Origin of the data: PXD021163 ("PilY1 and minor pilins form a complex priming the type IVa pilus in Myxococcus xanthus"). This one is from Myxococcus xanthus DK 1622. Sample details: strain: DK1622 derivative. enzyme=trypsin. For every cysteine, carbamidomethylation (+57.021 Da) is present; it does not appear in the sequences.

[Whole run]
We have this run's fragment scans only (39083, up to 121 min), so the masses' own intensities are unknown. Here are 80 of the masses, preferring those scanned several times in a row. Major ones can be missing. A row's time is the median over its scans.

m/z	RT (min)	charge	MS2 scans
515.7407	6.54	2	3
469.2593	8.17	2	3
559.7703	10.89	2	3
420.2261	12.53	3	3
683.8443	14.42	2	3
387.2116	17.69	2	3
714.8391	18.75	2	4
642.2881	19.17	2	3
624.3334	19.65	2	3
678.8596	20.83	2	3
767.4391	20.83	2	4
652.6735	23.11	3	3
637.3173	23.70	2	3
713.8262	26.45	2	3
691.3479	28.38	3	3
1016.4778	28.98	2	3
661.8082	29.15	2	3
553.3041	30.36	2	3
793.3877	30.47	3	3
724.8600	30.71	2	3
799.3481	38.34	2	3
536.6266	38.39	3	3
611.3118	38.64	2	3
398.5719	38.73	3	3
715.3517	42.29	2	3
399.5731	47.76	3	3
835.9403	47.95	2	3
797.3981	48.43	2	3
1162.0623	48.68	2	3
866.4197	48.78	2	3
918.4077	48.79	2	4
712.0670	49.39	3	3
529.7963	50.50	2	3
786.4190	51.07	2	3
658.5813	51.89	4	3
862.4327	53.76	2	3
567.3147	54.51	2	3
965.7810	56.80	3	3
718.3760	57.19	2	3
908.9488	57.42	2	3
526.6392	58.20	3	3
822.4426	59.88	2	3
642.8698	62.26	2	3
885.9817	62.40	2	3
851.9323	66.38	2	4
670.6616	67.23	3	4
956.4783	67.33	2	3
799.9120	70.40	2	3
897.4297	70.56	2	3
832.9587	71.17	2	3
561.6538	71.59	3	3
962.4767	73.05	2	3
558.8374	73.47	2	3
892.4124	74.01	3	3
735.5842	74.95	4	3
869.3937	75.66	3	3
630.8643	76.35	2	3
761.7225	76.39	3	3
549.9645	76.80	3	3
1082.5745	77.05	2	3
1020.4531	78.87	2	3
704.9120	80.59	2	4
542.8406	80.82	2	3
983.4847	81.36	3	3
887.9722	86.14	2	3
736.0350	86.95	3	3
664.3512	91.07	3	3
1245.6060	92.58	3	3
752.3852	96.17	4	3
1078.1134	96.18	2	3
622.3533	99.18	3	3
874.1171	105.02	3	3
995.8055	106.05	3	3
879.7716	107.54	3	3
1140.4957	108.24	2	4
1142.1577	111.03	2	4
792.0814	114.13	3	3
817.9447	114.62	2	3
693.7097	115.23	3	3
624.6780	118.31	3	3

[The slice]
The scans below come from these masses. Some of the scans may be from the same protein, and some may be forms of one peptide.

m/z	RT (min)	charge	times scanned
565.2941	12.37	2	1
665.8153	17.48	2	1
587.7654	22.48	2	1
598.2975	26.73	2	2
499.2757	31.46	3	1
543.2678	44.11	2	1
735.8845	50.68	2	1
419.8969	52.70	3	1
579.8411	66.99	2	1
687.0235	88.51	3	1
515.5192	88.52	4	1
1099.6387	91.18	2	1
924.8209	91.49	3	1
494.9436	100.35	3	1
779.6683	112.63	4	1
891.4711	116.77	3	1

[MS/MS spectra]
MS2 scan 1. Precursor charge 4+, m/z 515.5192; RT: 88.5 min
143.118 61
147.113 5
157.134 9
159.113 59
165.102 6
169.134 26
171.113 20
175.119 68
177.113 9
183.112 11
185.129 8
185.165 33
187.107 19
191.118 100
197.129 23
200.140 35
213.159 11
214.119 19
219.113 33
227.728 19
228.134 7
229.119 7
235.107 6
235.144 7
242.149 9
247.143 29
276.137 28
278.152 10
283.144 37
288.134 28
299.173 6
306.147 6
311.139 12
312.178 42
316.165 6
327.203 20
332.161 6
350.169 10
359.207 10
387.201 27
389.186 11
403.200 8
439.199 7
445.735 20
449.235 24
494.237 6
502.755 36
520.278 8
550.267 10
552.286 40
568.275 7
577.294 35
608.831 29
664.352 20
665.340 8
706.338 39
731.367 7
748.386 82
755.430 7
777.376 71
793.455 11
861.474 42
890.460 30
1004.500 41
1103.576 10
Proposed peptides:
1) AFSVYFQLVNLAEQHHR	firm
Marked peaks: 157.134 int LA-CO; 159.113 int SV-CO; 175.119 y1; 185.129 int LA; 185.165 int LV-CO; 187.107 int SV; 191.118 a2; 200.140 int NL-CO; 213.159 int LV; 214.119 int VN; 219.113 b2; 228.134 int NL; 235.107 int FS; 242.149 int QL; 276.137 int FQ; 278.152 a3; 283.144 int YF-CO; 288.134 b3-H2O; 299.173 int NLA; 306.147 b3; 311.139 int YF; 312.178 y2; 327.203 int LVN; 332.161 int SVY-H2O; 350.169 int SVY; 387.201 b4-H2O; 389.186 y6++; 439.199 int YFQ; 445.735 y7++; 449.235 y3; 494.237 y8-NH3++; 502.755 y8++; 550.267 b5-H2O; 552.286 y9++; 568.275 b5; 577.294 y4; 608.831 y10++; 664.352 y11-NH3++; 706.338 y5; 777.376 y6; 890.460 y7; 1004.500 y8; 1103.576 y9

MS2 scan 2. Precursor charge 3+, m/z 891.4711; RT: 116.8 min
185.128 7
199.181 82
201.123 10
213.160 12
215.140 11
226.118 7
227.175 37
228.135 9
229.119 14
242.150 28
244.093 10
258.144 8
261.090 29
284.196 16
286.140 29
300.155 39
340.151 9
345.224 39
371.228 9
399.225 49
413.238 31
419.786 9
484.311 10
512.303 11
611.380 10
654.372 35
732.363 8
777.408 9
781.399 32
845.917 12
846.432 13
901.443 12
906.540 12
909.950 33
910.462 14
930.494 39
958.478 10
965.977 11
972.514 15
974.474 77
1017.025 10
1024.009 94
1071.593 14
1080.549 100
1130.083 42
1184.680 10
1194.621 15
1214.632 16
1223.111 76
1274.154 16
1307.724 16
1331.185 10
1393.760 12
Proposed peptides:
1) LLGEVLVEQEGQALFDLEEEVRR as its M+1 isotope	good
Marked peaks: 185.128 int AL; 199.181 a2; 201.123 int EV-CO; 213.160 int VL; 227.175 b2; 229.119 int EV; 284.196 b3; 286.140 int GEV; 300.155 int LGE; 399.225 int LGEV; 413.238 b4; 484.311 a5; 512.303 b5; 781.399 y13++; 845.917 y14++; 901.443 y15-NH3++; 909.950 y15++; 930.494 y7; 974.474 y16++; 1024.009 y17++; 1080.549 y18++; 1130.083 y19++; 1223.111 y21++

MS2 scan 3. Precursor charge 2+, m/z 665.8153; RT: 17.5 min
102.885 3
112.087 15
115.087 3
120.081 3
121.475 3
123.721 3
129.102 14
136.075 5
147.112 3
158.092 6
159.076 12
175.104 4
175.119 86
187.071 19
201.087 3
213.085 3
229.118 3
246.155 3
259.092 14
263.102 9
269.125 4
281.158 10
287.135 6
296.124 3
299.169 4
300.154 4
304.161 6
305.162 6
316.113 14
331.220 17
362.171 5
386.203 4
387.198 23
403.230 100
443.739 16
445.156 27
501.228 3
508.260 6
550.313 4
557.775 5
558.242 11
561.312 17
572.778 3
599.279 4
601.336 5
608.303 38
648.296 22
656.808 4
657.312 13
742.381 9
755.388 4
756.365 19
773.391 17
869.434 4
Proposed peptides:
1) DAEELPDTERR	firm
Marked peaks: 112.087 immonium R-NH3; 158.092 y1-NH3; 159.076 a2; 175.119 y1; 187.071 b2; 201.087 int AE; 213.085 int PD; 259.092 int EE; 316.113 b3; 331.220 y2; 387.198 y6++; 443.739 y7++; 445.156 b4; 508.260 y8++; 558.242 b5; 561.312 y4; 572.778 y9++; 599.279 int PDTER; 608.303 y10++; 656.808 p-H2O++; 755.388 y6-H2O; 756.365 y6-NH3; 773.391 y6

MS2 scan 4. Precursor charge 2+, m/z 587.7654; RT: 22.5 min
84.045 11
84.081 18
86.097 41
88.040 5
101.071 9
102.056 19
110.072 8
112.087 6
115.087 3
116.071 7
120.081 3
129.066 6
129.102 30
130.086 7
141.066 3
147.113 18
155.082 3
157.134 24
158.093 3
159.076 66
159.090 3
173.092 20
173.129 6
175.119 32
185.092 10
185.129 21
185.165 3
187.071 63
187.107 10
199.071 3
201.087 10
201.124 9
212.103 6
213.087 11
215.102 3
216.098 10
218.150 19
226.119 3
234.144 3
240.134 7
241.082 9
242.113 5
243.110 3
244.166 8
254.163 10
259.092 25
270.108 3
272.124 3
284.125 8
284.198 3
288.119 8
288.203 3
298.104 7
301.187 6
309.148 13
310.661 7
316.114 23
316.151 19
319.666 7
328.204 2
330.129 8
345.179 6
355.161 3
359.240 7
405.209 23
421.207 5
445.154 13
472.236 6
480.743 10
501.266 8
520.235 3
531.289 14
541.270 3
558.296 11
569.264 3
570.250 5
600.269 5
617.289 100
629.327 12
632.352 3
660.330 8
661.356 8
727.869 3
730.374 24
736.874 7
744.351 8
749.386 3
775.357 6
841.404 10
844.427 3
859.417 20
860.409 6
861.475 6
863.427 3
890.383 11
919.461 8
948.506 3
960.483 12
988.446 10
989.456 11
Against scan 3, this peptide measures about 156.10 Da lighter. The peaks in common include that scan's b2, b3, b4 and y1. Moved by the same mass, divided by the ion's charge: that scan's y4 to 405.209 (y3 here), y6 to 617.289 (y5 here), y6++ to 309.148 (y5++ here).
Proposed peptides:
1) DAEELPDTER	firm
Marked peaks: 84.045 immonium E-H2O; 86.097 immonium L/I; 88.040 a1; 102.056 immonium E; 112.087 immonium R-NH3; 158.093 y1-NH3; 159.076 a2; 173.092 int AE-CO; 175.119 y1; 185.092 int PD-CO; 187.071 b2; 201.087 int AE; 213.087 int PD; 241.082 int EE-H2O; 259.092 int EE; 288.119 a3; 298.104 b3-H2O; 309.148 y5++; 316.114 b3; 330.129 int AEE; 405.209 y3; 421.207 y7-H2O++; 445.154 b4; 520.235 y4; 617.289 y5; 730.374 y6; 841.404 y7-H2O; 859.417 y7
Probable second peptide in the scan: DATPRPPPSPDAGPGEAK, 3+, precursor 587.29. Ions: 147.113 y1; 218.150 y2; 501.266 y5; 541.270 b5; 629.327 y7; 744.351 y8; 919.461 b9

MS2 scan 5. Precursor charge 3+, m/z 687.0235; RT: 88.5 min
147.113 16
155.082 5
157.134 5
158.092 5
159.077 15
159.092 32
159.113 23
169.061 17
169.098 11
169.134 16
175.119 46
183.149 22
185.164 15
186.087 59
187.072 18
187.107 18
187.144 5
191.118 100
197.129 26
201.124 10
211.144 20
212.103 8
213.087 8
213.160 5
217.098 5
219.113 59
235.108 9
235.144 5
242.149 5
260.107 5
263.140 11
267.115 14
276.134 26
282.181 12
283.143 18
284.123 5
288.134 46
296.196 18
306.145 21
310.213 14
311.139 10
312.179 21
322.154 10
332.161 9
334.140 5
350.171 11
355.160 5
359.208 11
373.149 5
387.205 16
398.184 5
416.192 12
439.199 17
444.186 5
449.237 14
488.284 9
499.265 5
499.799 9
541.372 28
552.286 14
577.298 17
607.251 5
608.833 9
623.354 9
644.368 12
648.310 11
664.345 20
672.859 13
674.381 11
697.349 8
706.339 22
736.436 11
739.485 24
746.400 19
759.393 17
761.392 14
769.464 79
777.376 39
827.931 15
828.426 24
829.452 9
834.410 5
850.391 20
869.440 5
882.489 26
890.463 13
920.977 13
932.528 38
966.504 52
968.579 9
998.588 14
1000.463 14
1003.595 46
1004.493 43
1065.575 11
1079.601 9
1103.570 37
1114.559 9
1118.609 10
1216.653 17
The same neutral mass as scan 1, in a different charge state and at about the same time. Recurring here: that scan's y4, y5, y6, y7, y8, y9, y9++ and y10++.
Proposed peptides:
1) AFSVYFQLVNLAEQHHR	firm
Marked peaks: 158.092 y1-NH3; 175.119 y1; 191.118 a2; 219.113 b2; 288.134 b3-H2O; 306.145 b3; 312.179 y2; 332.161 int SVY-H2O; 350.171 int SVY; 387.205 b4-H2O; 439.199 int YFQ; 449.237 y3; 488.284 int FQLV; 552.286 y9++; 577.298 y4; 608.833 y10++; 664.345 y11-NH3++; 672.859 y11++; 706.339 y5; 746.400 y12++; 777.376 y6; 827.931 y13++; 828.426 y13++ M+1; 890.463 y7; 920.977 y15++; 1004.493 y8; 1103.570 y9; 1216.653 y10

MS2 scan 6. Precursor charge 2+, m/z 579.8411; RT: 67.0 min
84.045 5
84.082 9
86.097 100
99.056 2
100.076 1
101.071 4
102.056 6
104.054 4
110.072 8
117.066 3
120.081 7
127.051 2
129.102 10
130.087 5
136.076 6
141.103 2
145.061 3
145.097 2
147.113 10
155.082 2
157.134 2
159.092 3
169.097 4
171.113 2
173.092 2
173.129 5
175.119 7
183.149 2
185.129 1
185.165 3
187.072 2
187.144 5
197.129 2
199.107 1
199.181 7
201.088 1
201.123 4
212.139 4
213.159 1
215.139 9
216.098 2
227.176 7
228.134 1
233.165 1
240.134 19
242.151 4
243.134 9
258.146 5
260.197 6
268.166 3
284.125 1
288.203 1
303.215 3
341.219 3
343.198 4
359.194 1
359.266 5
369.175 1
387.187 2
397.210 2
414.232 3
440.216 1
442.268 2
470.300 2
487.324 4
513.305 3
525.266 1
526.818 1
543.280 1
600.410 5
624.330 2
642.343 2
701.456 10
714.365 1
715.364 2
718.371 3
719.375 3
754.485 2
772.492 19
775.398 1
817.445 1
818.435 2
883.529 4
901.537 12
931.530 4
Proposed peptides:
1) GSLEATLQVLK	firm
Marked peaks: 84.045 immonium E-H2O; 84.082 immonium K-NH3; 86.097 immonium L/I; 101.071 immonium Q; 102.056 immonium E; 117.066 a2; 127.051 b2-H2O; 129.102 y1-H2O; 130.087 y1-NH3; 145.061 b2; 145.097 int AT-CO; 147.113 y1; 155.082 int AT-H2O; 173.092 int AT; 173.129 int SL-CO; 185.165 int VL-CO; 187.144 int TL-CO; 197.129 int TL-H2O; 201.088 int EA; 201.123 int SL; 213.159 int VL; 215.139 int TL; 228.134 int QV; 240.134 b3-H2O; 242.151 int LQ; 243.134 int LE; 258.146 b3; 260.197 y2; 341.219 int LQV; 343.198 int TLQ; 359.194 a4; 359.266 y3; 369.175 b4-H2O; 387.187 b4; 414.232 int ATLQ; 440.216 b5-H2O; 442.268 y8-H2O++; 470.300 y4-NH3; 487.324 y4; 600.410 y5; 701.456 y6; 754.485 y7-H2O; 772.492 y7; 883.529 y8-H2O; 901.537 y8

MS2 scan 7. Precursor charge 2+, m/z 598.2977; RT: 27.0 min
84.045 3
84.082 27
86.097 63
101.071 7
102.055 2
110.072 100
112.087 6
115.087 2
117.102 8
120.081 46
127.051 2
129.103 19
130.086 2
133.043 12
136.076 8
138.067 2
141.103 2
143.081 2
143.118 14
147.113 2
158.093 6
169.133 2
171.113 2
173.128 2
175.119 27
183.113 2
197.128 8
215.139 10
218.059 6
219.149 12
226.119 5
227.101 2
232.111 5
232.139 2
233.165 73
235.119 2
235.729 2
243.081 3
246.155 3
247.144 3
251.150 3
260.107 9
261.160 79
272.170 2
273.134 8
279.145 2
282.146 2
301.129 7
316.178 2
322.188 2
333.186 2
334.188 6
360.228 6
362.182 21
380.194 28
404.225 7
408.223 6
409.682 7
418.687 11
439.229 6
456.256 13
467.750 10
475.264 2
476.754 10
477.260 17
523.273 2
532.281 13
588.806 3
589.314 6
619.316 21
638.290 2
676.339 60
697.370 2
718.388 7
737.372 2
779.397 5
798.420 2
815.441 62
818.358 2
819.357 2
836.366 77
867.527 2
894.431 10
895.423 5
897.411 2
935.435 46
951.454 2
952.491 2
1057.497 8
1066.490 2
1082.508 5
Proposed peptides:
1) IFVCGSGASAAR	firm
Marked peaks: 86.097 immonium L/I; 112.087 immonium R-NH3; 115.087 int AA-CO; 120.081 immonium F; 133.043 immonium C(cam); 143.081 int AA; 158.093 y1-NH3; 175.119 y1; 218.059 int CG; 219.149 int FV-CO; 232.111 int VC-CO; 233.165 a2; 246.155 y2; 247.144 int FV; 260.107 int VC; 261.160 b2; 360.228 b3; 404.225 y4; 409.682 y9-H2O++; 418.687 y9++; 475.264 y5; 532.281 y6; 619.316 y7; 676.339 y8; 818.358 y9-H2O; 836.366 y9; 935.435 y10; 1082.508 y11

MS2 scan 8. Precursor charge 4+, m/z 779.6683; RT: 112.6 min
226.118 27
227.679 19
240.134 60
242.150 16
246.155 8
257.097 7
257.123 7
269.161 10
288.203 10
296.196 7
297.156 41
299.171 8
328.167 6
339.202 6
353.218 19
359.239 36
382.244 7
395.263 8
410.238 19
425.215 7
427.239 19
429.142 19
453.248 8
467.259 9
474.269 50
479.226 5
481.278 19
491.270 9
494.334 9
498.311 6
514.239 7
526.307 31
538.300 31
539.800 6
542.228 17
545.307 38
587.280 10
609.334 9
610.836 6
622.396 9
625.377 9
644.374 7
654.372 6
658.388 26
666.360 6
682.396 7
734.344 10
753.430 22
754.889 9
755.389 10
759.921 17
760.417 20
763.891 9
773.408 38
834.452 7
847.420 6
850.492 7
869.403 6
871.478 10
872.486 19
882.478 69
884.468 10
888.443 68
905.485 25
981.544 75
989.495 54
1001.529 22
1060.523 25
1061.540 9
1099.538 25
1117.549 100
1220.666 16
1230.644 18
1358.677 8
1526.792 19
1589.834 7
Proposed peptides:
1) MPVVVVGAEVPAALQGAPAGALGATDDLADALR	firm
Marked peaks: 226.118 int GAP; 240.134 int PAA; 242.150 int LQ; 257.123 int QGA; 288.203 y2; 296.196 int PVV; 297.156 int GAPA; 299.171 int LQG; 328.167 b3; 339.202 int VPAA; 353.218 int PAAL; 359.239 y3; 395.263 int PVVV; 410.238 int PAGAL; 427.239 b4; 467.259 int PAGALG; 474.269 y4; 481.278 int PAALQ; 494.334 int PVVVV; 498.311 a5; 526.307 b5; 538.300 int PAALQG; 545.307 y5; 625.377 b6; 658.388 y6; 682.396 b7; 753.430 b8; 754.889 y16-H2O++; 755.389 y16-NH3++; 763.891 y16++; 773.408 y7; 882.478 b9; 888.443 y8; 981.544 b10; 989.495 y9; 1060.523 y10; 1099.538 y11-H2O; 1117.549 y11; 1220.666 b13; 1230.644 y12; 1358.677 y14; 1526.792 y16

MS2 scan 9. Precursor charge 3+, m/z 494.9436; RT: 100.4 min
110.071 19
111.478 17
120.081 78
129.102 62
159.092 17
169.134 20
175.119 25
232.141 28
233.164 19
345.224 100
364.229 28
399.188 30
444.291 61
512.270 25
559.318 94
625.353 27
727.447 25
Proposed peptides:
1) TPEALLADLDVLGR	firm
Marked peaks: 175.119 y1; 232.141 y2; 345.224 y3; 399.188 b4; 444.291 y4; 512.270 b5; 559.318 y5; 625.353 b6

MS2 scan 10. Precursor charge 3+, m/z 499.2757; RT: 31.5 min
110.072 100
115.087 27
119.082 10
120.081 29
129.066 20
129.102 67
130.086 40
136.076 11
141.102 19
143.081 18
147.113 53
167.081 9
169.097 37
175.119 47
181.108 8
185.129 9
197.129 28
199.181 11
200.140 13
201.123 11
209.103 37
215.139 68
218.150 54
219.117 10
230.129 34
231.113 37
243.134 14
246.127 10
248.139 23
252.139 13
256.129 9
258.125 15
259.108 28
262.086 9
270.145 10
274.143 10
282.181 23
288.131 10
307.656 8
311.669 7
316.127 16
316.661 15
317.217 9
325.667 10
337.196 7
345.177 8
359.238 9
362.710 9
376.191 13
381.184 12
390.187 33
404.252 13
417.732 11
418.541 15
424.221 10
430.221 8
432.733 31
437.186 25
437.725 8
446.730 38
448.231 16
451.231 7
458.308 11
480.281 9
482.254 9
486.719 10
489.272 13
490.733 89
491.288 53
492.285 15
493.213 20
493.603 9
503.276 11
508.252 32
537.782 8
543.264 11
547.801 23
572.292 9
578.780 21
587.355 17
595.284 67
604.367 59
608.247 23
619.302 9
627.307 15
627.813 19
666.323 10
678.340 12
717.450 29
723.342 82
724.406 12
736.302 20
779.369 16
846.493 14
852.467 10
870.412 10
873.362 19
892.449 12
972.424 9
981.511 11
Proposed peptides:
1) HAKPSEELLSSVAK	firm
Marked peaks: 110.072 immonium H; 129.102 y1-H2O; 130.086 y1-NH3; 147.113 y1; 181.108 a2; 200.140 y2-H2O; 201.123 y2-NH3; 209.103 b2; 218.150 y2; 252.139 b5-H2O++; 316.661 b6-H2O++; 317.217 y3; 325.667 b6++; 337.196 b3; 345.177 int SSVA; 381.184 b7-H2O++; 390.187 b7++; 404.252 y4; 437.725 b8-H2O++; 446.730 b8++; 493.603 p-NH3+++; 503.276 b9++; 537.782 b10-H2O++; 604.367 y6; 717.450 y7; 779.369 b7; 846.493 y8; 892.449 b8

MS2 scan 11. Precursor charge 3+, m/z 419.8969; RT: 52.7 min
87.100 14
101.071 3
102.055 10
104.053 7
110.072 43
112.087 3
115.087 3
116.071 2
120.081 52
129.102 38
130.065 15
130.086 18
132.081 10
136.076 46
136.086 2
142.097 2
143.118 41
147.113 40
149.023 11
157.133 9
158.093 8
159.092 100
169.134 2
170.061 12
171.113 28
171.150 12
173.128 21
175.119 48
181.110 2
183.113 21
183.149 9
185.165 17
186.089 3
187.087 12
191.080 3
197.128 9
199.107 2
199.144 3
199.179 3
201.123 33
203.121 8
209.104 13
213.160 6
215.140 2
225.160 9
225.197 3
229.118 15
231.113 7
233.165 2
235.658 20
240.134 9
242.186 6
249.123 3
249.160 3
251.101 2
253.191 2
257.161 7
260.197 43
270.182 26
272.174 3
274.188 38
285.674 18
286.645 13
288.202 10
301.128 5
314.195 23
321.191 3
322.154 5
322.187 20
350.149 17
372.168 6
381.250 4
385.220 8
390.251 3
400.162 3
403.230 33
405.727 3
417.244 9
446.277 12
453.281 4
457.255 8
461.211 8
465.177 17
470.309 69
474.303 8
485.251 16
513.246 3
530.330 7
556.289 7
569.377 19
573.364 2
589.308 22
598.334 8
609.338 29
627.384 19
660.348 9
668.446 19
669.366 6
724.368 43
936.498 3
Proposed peptides:
1) LAHYLAWEVR	firm
Marked peaks: 102.055 immonium E; 110.072 immonium H; 112.087 immonium R-NH3; 136.076 immonium Y; 157.133 a2; 158.093 y1-NH3; 159.092 immonium W; 175.119 y1; 257.161 y2-NH3; 274.188 y2; 286.645 y4-NH3++; 322.187 b3; 372.168 int AHY; 385.220 y3-H2O; 403.230 y3; 457.255 a4; 485.251 b4; 589.308 y4; 598.334 b5; 660.348 y5; 669.366 b6; 936.498 y7
Probable second peptide in the scan: GLVVPVVR, 2+, precursor 419.78. Ions: 171.113 b2; 270.182 b3; 470.309 y4; 569.377 y5; 668.446 y6

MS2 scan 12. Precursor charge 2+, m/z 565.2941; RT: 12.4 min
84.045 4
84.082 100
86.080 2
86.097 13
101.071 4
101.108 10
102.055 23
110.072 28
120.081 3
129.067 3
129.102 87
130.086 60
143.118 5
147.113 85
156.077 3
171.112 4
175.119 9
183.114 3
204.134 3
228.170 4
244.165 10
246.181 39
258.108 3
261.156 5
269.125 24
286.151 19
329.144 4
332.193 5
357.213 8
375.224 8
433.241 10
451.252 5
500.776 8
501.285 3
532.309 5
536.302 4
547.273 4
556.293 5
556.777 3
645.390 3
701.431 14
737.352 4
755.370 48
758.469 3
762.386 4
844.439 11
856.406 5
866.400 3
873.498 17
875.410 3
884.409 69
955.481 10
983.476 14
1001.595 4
Proposed peptides:
1) ERPTVGDEVK	firm
Marked peaks: 84.045 immonium E-H2O; 84.082 immonium K-NH3; 101.108 immonium K; 102.055 a1; 129.102 y1-H2O; 130.086 y1-NH3; 147.113 y1; 228.170 y2-H2O; 246.181 y2; 269.125 b2-NH3; 286.151 b2; 357.213 y3-H2O; 375.224 y3; 500.776 y9++; 547.273 y5; 556.293 p-H2O++; 556.777 p-NH3++; 737.352 b7-H2O; 755.370 b7; 844.439 y8; 866.400 b8-H2O; 884.409 b8; 955.481 a9; 983.476 b9

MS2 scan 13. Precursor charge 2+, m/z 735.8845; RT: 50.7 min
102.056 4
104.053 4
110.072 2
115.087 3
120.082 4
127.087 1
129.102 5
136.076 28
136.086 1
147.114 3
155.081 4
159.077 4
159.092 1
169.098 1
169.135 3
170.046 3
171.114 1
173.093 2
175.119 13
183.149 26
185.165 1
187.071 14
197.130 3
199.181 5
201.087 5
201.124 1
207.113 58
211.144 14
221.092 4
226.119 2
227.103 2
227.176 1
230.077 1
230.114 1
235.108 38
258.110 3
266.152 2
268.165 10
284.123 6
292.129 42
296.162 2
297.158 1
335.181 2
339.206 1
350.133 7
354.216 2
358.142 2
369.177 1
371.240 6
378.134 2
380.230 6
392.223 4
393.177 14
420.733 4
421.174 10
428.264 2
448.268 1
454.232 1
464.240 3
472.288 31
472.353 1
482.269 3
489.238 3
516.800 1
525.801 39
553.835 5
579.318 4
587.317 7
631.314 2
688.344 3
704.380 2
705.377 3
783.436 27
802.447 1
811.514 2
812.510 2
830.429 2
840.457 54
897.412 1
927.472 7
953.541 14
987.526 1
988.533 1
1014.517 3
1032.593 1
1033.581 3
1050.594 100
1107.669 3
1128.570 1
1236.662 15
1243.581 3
Proposed peptides:
1) AYGEPLGPVDTPVR	firm
Marked peaks: 102.056 immonium E; 127.087 int GP-CO; 136.076 immonium Y; 155.081 int GP; 159.077 int GE-CO; 169.135 int PV-CO; 171.114 int LG; 175.119 y1; 183.149 int PL-CO; 187.071 int GE; 197.130 int PV; 207.113 a2; 211.144 int PL; 221.092 int YG; 227.103 int EP; 235.108 b2; 268.165 int PLG; 284.123 int GEP; 292.129 b3; 350.133 int YGE; 354.216 y3-NH3; 369.177 int GPVD; 371.240 y3; 392.223 y7++; 393.177 a4; 420.733 y8++; 421.174 b4; 472.288 y4; 516.800 y10-H2O++; 525.801 y10++; 579.318 int PLGPVD; 587.317 y5; 631.314 b6; 783.436 y7; 840.457 y8; 953.541 y9; 1032.593 y10-H2O; 1050.594 y10; 1236.662 y12

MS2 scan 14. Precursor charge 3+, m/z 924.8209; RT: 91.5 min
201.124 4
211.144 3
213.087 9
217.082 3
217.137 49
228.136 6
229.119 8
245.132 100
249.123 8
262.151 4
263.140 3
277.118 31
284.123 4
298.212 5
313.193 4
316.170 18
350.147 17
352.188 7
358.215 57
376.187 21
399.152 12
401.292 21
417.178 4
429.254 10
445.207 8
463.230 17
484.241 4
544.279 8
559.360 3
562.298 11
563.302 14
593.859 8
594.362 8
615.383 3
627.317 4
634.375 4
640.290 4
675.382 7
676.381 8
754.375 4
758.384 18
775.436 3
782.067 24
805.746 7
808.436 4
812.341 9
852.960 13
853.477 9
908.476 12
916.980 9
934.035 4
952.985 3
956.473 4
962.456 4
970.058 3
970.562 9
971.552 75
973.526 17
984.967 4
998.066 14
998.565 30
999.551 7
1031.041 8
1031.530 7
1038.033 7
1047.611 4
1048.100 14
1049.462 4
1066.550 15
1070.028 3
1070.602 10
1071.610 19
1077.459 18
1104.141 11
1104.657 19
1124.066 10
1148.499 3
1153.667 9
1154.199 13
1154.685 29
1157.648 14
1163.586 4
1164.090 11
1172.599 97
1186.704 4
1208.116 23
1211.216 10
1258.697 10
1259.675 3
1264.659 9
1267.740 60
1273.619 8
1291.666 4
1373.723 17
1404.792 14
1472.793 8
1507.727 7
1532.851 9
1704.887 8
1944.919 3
Proposed peptides:
1) LMLAPDADLQGDQHPVTQQVVDLLR	firm
Marked peaks: 201.124 int VT; 213.087 int PD; 217.137 a2; 228.136 int QV; 229.119 int DL; 245.132 b2; 284.123 int APD; 316.170 int MLA; 358.215 b3; 399.152 int PDAD; 401.292 y3; 429.254 b4; 615.383 y5; 634.375 y11++; 640.290 int PDADLQ; 805.746 y22+++; 852.960 y15++; 908.476 y16-NH3++; 916.980 y16++; 970.562 y8; 973.526 y17++; 1031.041 y18++; 1066.550 y19++; 1071.610 y9; 1124.066 y20++; 1153.667 y10-NH3; 1163.586 y21-H2O++; 1164.090 y21-NH3++; 1172.599 y21++; 1208.116 y22++; 1264.659 y23++; 1267.740 y11; 1404.792 y12; 1532.851 y13; 1704.887 y15

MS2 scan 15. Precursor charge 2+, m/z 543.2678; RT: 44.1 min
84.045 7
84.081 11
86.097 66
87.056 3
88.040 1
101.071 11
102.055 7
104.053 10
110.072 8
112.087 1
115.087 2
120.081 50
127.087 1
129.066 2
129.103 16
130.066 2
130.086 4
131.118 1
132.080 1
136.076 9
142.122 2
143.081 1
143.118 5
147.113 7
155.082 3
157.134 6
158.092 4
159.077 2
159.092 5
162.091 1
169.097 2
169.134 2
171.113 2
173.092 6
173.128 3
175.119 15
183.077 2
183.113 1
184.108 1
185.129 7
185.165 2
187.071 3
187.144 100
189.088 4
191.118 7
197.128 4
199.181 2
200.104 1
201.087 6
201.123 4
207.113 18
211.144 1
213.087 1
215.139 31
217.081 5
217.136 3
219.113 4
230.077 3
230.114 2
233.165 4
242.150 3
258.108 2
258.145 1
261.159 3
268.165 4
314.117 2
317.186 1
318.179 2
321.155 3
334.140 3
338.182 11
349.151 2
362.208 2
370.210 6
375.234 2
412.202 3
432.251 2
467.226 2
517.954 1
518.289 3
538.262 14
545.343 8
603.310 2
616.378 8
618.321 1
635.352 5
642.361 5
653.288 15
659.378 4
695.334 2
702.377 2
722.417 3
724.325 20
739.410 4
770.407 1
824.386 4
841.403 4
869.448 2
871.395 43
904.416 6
Proposed peptides:
1) TLFADAEYR	firm
Marked peaks: 84.045 immonium E-H2O; 86.097 immonium L/I; 88.040 immonium D; 102.055 immonium E; 112.087 immonium R-NH3; 120.081 immonium F; 136.076 immonium Y; 158.092 y1-NH3; 159.077 int AD-CO; 173.092 int AE-CO; 175.119 y1; 183.077 int AE-H2O; 187.071 int AD; 187.144 a2; 191.118 int FA-CO; 197.128 b2-H2O; 201.087 int AE; 215.139 b2; 219.113 int FA; 233.165 int LF-CO; 258.108 int ADA; 261.159 int LF; 321.155 y2-NH3; 334.140 int FAD; 338.182 y2; 362.208 b3; 467.226 y3; 538.262 y4; 653.288 y5; 724.325 y6; 871.395 y7

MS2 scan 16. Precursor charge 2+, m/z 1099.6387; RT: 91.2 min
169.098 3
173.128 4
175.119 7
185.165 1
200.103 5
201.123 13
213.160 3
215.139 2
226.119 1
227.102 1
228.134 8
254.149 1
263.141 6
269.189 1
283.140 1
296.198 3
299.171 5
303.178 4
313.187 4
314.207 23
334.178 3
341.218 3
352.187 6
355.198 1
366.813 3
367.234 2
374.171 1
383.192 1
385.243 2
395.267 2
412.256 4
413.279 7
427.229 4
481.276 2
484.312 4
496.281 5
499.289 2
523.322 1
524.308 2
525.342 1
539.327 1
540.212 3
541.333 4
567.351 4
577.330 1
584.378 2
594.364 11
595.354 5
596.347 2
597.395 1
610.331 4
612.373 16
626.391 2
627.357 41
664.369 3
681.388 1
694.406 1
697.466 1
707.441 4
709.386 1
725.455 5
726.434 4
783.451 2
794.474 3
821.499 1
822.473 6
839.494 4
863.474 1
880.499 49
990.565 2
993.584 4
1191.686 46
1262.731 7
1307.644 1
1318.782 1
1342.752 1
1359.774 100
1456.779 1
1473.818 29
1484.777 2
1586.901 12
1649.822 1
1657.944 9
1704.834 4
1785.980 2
Proposed peptides:
1) SLLVQALNPAPTLPGVPQVQR	firm
Marked peaks: 169.098 int PA; 173.128 a2; 175.119 y1; 185.165 int LV-CO; 200.103 int QA; 201.123 b2; 213.160 int LV; 215.139 int TL; 226.119 int PQ; 228.134 int VQ; 254.149 int PGV; 283.140 int NPA; 296.198 b3-H2O; 299.171 int VQA; 303.178 y2; 313.187 int QAL; 314.207 b3; 341.218 int LVQ; 367.234 int LPGV; 395.267 b4-H2O; 412.256 int LVQA; 413.279 b4; 427.229 int QALN; 523.322 b5-H2O; 524.308 b5-NH3; 541.333 b5; 577.330 int PAPTLP; 584.378 a6; 594.364 b6-H2O; 596.347 y11++; 610.331 y5-NH3; 612.373 b6; 627.357 y5; 707.441 b7-H2O; 725.455 b7; 783.451 y7; 822.473 b8-NH3; 839.494 b8; 863.474 y8-NH3; 880.499 y8; 990.565 b10-NH3; 993.584 y9; 1191.686 y11; 1262.731 y12; 1318.782 b13; 1342.752 y13-NH3; 1359.774 y13; 1456.779 y14-NH3; 1473.818 y14; 1586.901 y15; 1657.944 y16

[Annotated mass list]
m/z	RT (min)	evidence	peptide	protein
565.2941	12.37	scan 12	ERPTVGDEVK	ppc
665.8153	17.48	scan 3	DAEELPDTERR	ppc
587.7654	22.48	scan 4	DAEELPDTER	ppc
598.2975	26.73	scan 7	IFVCGSGASAAR	Response regulator (Q1D2B6)
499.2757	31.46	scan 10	HAKPSEELLSSVAK	ppc
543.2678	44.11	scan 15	TLFADAEYR	ppc
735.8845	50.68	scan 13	AYGEPLGPVDTPVR	ppc
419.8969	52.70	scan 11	LAHYLAWEVR	Response regulator (Q1D2B6)
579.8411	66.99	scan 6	GSLEATLQVLK	ppc
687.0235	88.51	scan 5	AFSVYFQLVNLAEQHHR	ppc
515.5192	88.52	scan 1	AFSVYFQLVNLAEQHHR	ppc
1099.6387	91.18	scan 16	SLLVQALNPAPTLPGVPQVQR	Response regulator (Q1D2B6)
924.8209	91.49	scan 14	LMLAPDADLQGDQHPVTQQVVDLLR	Response regulator (Q1D2B6)
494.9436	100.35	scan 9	TPEALLADLDVLGR	ppc
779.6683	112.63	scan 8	MPVVVVGAEVPAALQGAPAGALGATDDLADALR	Response regulator (Q1D2B6)
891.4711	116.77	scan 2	LLGEVLVEQEGQALFDLEEEVRR as its M+1 isotope	ppc

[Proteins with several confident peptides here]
- Scans 1, 2, 3, 4, 5, 6, 9, 10, 12, 13 and 15: 10 peptides of Phosphoenolpyruvate carboxylase (ppc, Q1D3N4). These scans cover residues 21-43, 81-97, 115-125, 206-215, 243-256, 308-332, 378-391 and 528-536 of its 889 residues.
- Scans 7, 8, 11, 14 and 16: 5 peptides of Response regulator (MXAN_5052, Q1D2B6). These scans cover residues 247-271, 345-356 and 430-493 of its 499 residues.